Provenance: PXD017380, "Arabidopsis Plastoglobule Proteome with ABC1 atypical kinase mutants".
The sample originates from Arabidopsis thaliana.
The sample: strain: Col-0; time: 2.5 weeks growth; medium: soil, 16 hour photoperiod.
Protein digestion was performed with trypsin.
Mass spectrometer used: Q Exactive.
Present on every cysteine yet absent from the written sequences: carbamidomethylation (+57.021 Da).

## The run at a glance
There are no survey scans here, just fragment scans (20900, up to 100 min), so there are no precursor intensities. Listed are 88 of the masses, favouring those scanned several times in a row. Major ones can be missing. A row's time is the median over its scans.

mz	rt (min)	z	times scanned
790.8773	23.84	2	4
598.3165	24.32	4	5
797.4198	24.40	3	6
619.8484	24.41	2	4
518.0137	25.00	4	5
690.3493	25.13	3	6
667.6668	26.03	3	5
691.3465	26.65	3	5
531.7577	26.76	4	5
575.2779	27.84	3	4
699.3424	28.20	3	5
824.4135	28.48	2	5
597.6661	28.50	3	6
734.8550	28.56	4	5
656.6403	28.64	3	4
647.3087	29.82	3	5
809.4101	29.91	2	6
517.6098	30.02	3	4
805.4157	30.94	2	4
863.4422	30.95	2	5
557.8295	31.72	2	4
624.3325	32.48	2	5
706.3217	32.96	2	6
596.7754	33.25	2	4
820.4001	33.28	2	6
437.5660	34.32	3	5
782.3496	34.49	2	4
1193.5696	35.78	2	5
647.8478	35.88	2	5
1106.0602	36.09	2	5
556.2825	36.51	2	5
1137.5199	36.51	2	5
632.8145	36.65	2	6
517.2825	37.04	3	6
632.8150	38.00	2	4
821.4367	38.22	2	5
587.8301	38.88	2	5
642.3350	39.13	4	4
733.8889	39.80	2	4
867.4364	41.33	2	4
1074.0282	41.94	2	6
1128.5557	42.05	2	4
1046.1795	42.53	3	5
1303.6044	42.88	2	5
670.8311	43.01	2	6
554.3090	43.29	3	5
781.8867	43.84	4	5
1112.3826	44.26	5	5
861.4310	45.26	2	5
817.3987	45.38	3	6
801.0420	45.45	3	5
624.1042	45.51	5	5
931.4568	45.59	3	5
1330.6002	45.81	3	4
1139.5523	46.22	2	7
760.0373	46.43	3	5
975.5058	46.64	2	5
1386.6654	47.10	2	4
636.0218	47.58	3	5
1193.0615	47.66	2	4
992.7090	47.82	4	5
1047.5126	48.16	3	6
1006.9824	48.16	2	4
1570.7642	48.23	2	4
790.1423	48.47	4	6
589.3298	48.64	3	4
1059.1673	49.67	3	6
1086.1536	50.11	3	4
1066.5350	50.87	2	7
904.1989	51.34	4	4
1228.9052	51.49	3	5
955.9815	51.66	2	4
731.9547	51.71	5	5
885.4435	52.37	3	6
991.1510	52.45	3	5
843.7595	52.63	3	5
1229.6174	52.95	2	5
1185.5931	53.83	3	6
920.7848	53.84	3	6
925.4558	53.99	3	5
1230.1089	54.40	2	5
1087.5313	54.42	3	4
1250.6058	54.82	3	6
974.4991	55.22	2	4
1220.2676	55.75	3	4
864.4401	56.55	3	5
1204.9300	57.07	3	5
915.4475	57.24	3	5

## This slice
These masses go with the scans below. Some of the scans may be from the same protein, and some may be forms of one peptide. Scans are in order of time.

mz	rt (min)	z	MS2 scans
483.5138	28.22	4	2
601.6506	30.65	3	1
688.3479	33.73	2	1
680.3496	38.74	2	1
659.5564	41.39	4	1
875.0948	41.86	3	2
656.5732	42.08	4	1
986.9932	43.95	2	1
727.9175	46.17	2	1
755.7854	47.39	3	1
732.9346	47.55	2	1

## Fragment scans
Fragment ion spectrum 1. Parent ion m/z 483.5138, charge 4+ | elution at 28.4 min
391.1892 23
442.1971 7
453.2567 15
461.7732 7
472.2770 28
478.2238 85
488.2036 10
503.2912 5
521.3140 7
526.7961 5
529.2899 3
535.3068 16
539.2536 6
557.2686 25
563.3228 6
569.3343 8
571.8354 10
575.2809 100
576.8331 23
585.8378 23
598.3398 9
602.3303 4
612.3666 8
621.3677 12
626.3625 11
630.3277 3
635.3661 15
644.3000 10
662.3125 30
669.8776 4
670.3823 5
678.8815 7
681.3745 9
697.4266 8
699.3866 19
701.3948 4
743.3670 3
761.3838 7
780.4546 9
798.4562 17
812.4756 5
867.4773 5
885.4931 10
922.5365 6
Plausible peptides:
#1 KTELPKPQFTVSPSTDR - secure, 99%
Source protein: Gamma carbonic anhydrase-like 1, mitochondrial (GAMMACAL1, Q9FMV1)
Interpreted peaks: 453.2567 b8-NH3++, 461.7732 b8++, 472.2770 b4+, 478.2238 y4+, 526.7961 b9-NH3++, 535.3068 b9++, 557.2686 y5-H2O+, 569.3343 b5+, 575.2809 y5+, 576.8331 b10-H2O++, 585.8378 b10++, 598.3398 internal PKPQF, 626.3625 b11-H2O++, 635.3661 b11++, 644.3000 y6-H2O+, 662.3125 y6+, 669.8776 b12-H2O++, 670.3823 b12-H2O++ isotope, 678.8815 b12++, 697.4266 b6+, 699.3866 internal PKPQFT, 743.3670 y7-H2O+, 761.3838 y7+, 922.5365 b8+

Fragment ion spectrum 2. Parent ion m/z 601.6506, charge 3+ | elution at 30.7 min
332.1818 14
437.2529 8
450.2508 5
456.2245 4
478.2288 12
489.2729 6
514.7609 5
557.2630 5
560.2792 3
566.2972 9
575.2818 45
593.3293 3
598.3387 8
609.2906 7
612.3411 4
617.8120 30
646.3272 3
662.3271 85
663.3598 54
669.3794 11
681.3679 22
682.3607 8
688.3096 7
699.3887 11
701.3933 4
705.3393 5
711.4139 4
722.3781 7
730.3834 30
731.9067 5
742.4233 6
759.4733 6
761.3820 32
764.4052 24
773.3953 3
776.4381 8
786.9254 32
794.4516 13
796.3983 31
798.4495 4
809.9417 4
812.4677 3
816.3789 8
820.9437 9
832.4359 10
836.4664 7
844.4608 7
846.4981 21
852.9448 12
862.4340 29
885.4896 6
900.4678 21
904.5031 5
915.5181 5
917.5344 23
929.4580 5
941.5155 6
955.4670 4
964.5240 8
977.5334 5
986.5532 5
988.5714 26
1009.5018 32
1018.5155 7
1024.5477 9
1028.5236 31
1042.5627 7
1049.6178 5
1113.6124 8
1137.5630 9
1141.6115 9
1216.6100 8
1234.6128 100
Against scan 1, this peptide measures about 128.10 Da lighter. The peaks in common include scan 1's y4+, y5+ and y7+. Shifted by that mass: that scan's b8+ to 794.4516 (b7+ here).
Plausible peptides:
#1 TELPKPQFTVSPSTDR - secure, 99%
Source protein: Gamma carbonic anhydrase-like 1, mitochondrial (GAMMACAL1, Q9FMV1)
Interpreted peaks: 478.2288 y4+, 557.2630 y5-H2O+, 560.2792 y10-H2O++, 575.2818 y5+, 598.3387 internal PKPQF, 609.2906 y11-NH3++, 617.8120 y11++, 663.3598 b12++, 699.3887 internal PKPQFT, 730.3834 y13++, 761.3820 y7+, 776.4381 b7-H2O+, 786.9254 y14++, 794.4516 b7+, 862.4340 y8+, 941.5155 b8+, 1009.5018 y9+, 1024.5477 b9-H2O+, 1042.5627 b9+, 1137.5630 y10+, 1216.6100 y11-H2O+, 1234.6128 y11+

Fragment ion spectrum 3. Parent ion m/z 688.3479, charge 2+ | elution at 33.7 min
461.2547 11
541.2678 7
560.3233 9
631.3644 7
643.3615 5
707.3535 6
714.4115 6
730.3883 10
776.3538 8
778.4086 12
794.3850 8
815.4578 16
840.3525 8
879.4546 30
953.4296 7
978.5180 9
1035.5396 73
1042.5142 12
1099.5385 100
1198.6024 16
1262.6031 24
Plausible peptides:
#1 LYGYTM(ox)EELIK - secure, 99%
Source protein: Superoxide dismutase [Fe] 3, chloroplastic (FSD3, Q9FMX0)
Interpreted peaks: 541.2678 y9-H2O++, 631.3644 y5+, 714.4115 y6-CH4SO+, 778.4086 y6+, 815.4578 y7-CH4SO+, 879.4546 y7+, 978.5180 y8-CH4SO+, 1035.5396 y9-CH4SO+, 1042.5142 y8+, 1099.5385 y9+, 1198.6024 y10-CH4SO+, 1262.6031 y10+

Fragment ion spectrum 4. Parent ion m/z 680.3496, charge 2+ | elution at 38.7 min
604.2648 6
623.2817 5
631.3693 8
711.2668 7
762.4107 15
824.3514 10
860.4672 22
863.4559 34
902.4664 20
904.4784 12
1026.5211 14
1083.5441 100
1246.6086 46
Relative to scan 3, this peptide measures about 16.00 Da lighter. Shared peaks include scan 3's y5+. Moved by the same mass: scan 3's y6+ to 762.4107, y7+ to 863.4559, y8+ to 1026.5211, y9+ to 1083.5441, y10+ to 1246.6086.
Plausible peptides:
#1 LYGYTMEELIK - secure, 99%
Source protein: Superoxide dismutase [Fe] 3, chloroplastic (FSD3, Q9FMX0)
Interpreted peaks: 631.3693 y5+, 762.4107 y6+, 863.4559 y7+, 1026.5211 y8+, 1083.5441 y9+, 1246.6086 y10+

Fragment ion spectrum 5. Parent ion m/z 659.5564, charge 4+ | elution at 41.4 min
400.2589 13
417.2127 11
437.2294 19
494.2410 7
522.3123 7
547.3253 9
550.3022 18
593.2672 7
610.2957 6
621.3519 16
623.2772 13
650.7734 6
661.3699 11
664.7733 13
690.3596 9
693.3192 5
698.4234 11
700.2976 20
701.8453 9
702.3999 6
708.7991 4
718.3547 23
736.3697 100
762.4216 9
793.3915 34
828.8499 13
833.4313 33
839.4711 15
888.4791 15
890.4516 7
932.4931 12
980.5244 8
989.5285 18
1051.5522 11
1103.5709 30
Plausible peptides: not identified

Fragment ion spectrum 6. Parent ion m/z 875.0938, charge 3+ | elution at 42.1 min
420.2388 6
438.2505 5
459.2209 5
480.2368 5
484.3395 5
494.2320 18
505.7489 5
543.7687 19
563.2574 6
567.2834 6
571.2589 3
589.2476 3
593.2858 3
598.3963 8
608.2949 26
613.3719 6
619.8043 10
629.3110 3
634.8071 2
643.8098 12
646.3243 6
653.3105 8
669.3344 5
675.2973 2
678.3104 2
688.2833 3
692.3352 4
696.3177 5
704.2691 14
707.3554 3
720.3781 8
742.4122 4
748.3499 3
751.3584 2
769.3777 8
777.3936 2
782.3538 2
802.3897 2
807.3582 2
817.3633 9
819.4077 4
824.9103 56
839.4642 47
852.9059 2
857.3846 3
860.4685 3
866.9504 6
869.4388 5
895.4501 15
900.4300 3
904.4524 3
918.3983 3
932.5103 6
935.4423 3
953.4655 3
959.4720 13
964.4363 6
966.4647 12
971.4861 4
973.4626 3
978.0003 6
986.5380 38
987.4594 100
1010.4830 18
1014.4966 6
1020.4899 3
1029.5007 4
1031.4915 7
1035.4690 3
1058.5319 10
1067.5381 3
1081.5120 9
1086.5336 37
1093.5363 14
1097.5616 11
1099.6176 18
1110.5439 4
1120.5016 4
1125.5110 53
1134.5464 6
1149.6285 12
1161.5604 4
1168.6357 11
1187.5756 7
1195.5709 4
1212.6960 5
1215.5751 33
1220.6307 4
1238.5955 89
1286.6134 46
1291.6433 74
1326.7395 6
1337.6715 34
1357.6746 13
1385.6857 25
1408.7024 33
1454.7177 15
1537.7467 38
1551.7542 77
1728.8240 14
Plausible peptides:
#1 CR(me)EEDLGLVEAVLDDAKEEYAGK - outside chance, 35%
#2 CRE(me)EDLGLVEAVLDDAKEEYAGK - outside chance, 25%
#3 CREE(me)DLGLVEAVLDDAKEEYAGK - outside chance, 25%
#4 other - outside chance, 15%
The doubt is over which residue is modified.
Source protein: V-type proton ATPase subunit E1 (VHA-E1, Q39258)
Interpreted peaks under the best match: 494.2320 b8++, 505.7489 y9++, 543.7687 b9++, 563.2574 y10++, 567.2834 y5+, 589.2476 b4+, 608.2949 b10++, 619.8043 y11++, 634.8071 b11-H2O++, 643.8098 b11++, 669.3344 y12++, 678.3104 y6-H2O+, 696.3177 y6+, 704.2691 b5+, 769.3777 y14++, 817.3633 b6+, 866.9504 y16-NH3++, 895.4501 y8+, 900.4300 b16++, 959.4720 a8+, 987.4594 b8+, 1010.4830 y9+, 1020.4899 b18-NH3++, 1058.5319 a9+, 1086.5336 b9+, 1093.5363 b19++, 1125.5110 y10+, 1187.5756 a10+, 1215.5751 b10+, 1238.5955 y11+, 1286.6134 b11+, 1337.6715 y12+, 1385.6857 b12+, 1408.7024 y13+, 1537.7467 y14+, 1728.8240 b15+

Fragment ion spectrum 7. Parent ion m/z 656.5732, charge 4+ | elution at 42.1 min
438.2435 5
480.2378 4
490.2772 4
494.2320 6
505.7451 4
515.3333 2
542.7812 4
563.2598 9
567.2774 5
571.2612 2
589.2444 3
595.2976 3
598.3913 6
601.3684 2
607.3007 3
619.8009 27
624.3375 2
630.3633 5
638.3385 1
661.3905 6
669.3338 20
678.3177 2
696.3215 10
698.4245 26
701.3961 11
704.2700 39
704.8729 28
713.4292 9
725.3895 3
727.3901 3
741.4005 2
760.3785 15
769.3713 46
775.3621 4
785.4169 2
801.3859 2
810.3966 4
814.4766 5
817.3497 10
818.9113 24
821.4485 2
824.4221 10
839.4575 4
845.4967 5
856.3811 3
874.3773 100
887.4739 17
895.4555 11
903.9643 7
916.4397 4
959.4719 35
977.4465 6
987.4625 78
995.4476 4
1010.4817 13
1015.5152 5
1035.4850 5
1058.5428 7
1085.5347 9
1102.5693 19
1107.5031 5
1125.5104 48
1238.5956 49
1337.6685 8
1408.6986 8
Plausible peptides:
#1 CR(me)EEDLGLVEAVLDDAKEEYAGK - outside chance, 35%
#2 CRE(me)EDLGLVEAVLDDAKEEYAGK - outside chance, 25%
#3 CREE(me)DLGLVEAVLDDAKEEYAGK - outside chance, 25%
#4 other - outside chance, 15%
The doubt is over which residue is modified.
Source protein: V-type proton ATPase subunit E1 (VHA-E1, Q39258)
Interpreted peaks under the best match: 494.2320 b8++, 505.7451 y9++, 563.2598 y10++, 567.2774 y5+, 589.2444 b4+, 619.8009 y11++, 669.3338 y12++, 678.3177 y6-H2O+, 696.3215 y6+, 704.2700 b5+, 760.3785 y14-H2O++, 769.3713 y14++, 810.3966 y15-NH3++, 817.3497 b6+, 818.9113 y15++, 824.4221 y7+, 874.3773 b7+, 895.4555 y8+, 903.9643 y17++, 959.4719 a8+, 987.4625 b8+, 1010.4817 y9+, 1107.5031 y10-H2O+, 1125.5104 y10+, 1238.5956 y11+, 1337.6685 y12+, 1408.6986 y13+

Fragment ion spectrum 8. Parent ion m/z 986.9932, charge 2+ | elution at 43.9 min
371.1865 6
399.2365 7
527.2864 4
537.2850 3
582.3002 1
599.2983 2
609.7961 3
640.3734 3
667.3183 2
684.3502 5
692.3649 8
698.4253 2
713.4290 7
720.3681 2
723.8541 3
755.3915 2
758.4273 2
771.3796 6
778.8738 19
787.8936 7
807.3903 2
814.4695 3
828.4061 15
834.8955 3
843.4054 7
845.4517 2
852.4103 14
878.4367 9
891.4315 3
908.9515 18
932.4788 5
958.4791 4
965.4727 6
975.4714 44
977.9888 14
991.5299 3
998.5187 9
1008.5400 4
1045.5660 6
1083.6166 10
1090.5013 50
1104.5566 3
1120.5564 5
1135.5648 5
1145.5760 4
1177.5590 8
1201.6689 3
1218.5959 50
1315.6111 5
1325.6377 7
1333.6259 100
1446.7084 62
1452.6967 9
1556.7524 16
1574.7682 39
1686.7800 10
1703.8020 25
Plausible peptides:
#1 GVLEQIDKDFGSFTNFR - secure, 99%
Source protein: Superoxide dismutase [Fe] 3, chloroplastic (FSD3, Q9FMX0)
Interpreted peaks: 527.2864 b5+, 537.2850 y4+, 609.7961 y10++, 640.3734 b6+, 667.3183 y11++, 684.3502 y5+, 723.8541 y12++, 755.3915 b7+, 771.3796 y6+, 778.8738 y13-H2O++, 787.8936 y13++, 828.4061 y7+, 843.4054 y14-H2O++, 852.4103 y14++, 891.4315 b16-NH3++, 908.9515 y15++, 958.4791 y16++, 975.4714 y8+, 977.9888 prec-H2O++, 998.5187 b9+, 1090.5013 y9+, 1145.5760 b10+, 1218.5959 y10+, 1315.6111 y11-H2O+, 1333.6259 y11+, 1446.7084 y12+, 1556.7524 y13-H2O+, 1574.7682 y13+, 1686.7800 y14-NH3+, 1703.8020 y14+

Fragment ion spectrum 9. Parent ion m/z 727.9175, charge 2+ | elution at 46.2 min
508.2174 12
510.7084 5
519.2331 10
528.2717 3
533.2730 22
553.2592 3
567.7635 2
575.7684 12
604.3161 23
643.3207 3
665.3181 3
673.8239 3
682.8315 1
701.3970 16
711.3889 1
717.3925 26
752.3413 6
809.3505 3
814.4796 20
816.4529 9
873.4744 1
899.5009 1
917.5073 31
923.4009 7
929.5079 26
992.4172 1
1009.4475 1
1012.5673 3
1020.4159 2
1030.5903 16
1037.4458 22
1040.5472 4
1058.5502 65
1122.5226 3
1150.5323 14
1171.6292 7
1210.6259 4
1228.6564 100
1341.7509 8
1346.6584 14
Plausible peptides:
#1 ILGIEDLVNEIAR - secure, 99%
Source protein: Large ribosomal subunit protein uL30z (RPL7A, Q9SAI5)
Interpreted peaks: 701.3970 y6+, 814.4796 y7+, 929.5079 y8+, 1040.5472 y9-H2O+, 1058.5502 y9+, 1171.6292 y10+, 1228.6564 y11+, 1341.7509 y12+

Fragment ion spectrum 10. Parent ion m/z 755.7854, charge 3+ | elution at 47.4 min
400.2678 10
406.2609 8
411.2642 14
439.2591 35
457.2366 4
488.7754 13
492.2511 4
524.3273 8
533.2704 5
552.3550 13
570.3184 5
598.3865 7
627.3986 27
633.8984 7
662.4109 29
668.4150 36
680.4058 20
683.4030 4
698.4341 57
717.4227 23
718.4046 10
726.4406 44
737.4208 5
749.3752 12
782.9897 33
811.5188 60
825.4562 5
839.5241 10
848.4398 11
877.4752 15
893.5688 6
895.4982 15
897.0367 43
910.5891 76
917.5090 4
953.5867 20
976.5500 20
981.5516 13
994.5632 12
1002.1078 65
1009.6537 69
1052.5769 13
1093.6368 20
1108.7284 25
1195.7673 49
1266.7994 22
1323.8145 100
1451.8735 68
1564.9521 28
Plausible peptides:
#1 YVPLDLLQGASVVVLANLKPR - secure, 99%
Source protein: Nucleic acid-binding, OB-fold-like protein (F24G16.250, Q9M1X8)
Interpreted peaks: 400.2678 y3+, 406.2609 y7++, 439.2591 internal PLDL, 598.3865 y11++, 627.3986 y5+, 633.8984 y12++, 662.4109 y13++, 698.4341 y6+, 717.4227 y14-H2O++, 726.4406 y14++, 782.9897 y15++, 811.5188 y7+, 839.5241 y16++, 893.5688 y8-NH3+, 897.0367 y17++, 910.5891 y8+, 953.5867 y18++, 981.5516 b9-H2O+, 1002.1078 y19++, 1009.6537 y9+, 1052.5769 b10-H2O+, 1108.7284 y10+, 1195.7673 y11+, 1266.7994 y12+, 1323.8145 y13+, 1451.8735 y14+, 1564.9521 y15+

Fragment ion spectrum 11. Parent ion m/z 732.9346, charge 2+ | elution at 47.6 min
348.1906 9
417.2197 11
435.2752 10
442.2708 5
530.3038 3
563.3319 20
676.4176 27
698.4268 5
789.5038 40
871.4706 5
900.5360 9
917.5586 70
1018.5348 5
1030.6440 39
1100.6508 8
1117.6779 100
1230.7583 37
Plausible peptides:
#1 SFLSLQLLQFIR - secure, 99%
Source protein: Probable plastid-lipid-associated protein 10, chloroplastic (PAP10, Q8W4F1)
Interpreted peaks: 348.1906 b3+, 417.2197 b4-H2O+, 435.2752 y3+, 442.2708 internal LSLQ, 530.3038 b5-H2O+, 563.3319 y4+, 676.4176 y5+, 789.5038 y6+, 900.5360 y7-NH3+, 917.5586 y7+, 1030.6440 y8+, 1100.6508 y9-NH3+, 1117.6779 y9+, 1230.7583 y10+

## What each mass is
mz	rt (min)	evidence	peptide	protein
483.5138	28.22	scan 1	KTELPKPQFTVSPSTDR	GAMMACAL1
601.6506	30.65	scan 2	TELPKPQFTVSPSTDR	GAMMACAL1
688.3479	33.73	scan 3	LYGYTM(ox)EELIK	FSD3
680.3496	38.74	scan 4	LYGYTMEELIK	FSD3
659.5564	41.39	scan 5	no label	-
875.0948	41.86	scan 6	CR(me)EEDLGLVEAVLDDAKEEYAGK (site uncertain)	VHA-E1
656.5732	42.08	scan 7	CR(me)EEDLGLVEAVLDDAKEEYAGK (site uncertain)	VHA-E1
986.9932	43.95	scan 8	GVLEQIDKDFGSFTNFR	FSD3
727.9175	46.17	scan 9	ILGIEDLVNEIAR	RPL7A
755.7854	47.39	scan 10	YVPLDLLQGASVVVLANLKPR	F24G16.250
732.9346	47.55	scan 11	SFLSLQLLQFIR	PAP10

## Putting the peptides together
- Scans 1 and 2: 2 peptides of Gamma carbonic anhydrase-like 1, mitochondrial (GAMMACAL1, Q9FMV1). These scans cover residues 31-47 of its 252 residues.
- Scans 3, 4 and 8: 2 peptides of Superoxide dismutase [Fe] 3, chloroplastic (FSD3, Q9FMX0). These scans cover residues 96-106 and 145-161 of its 263 residues.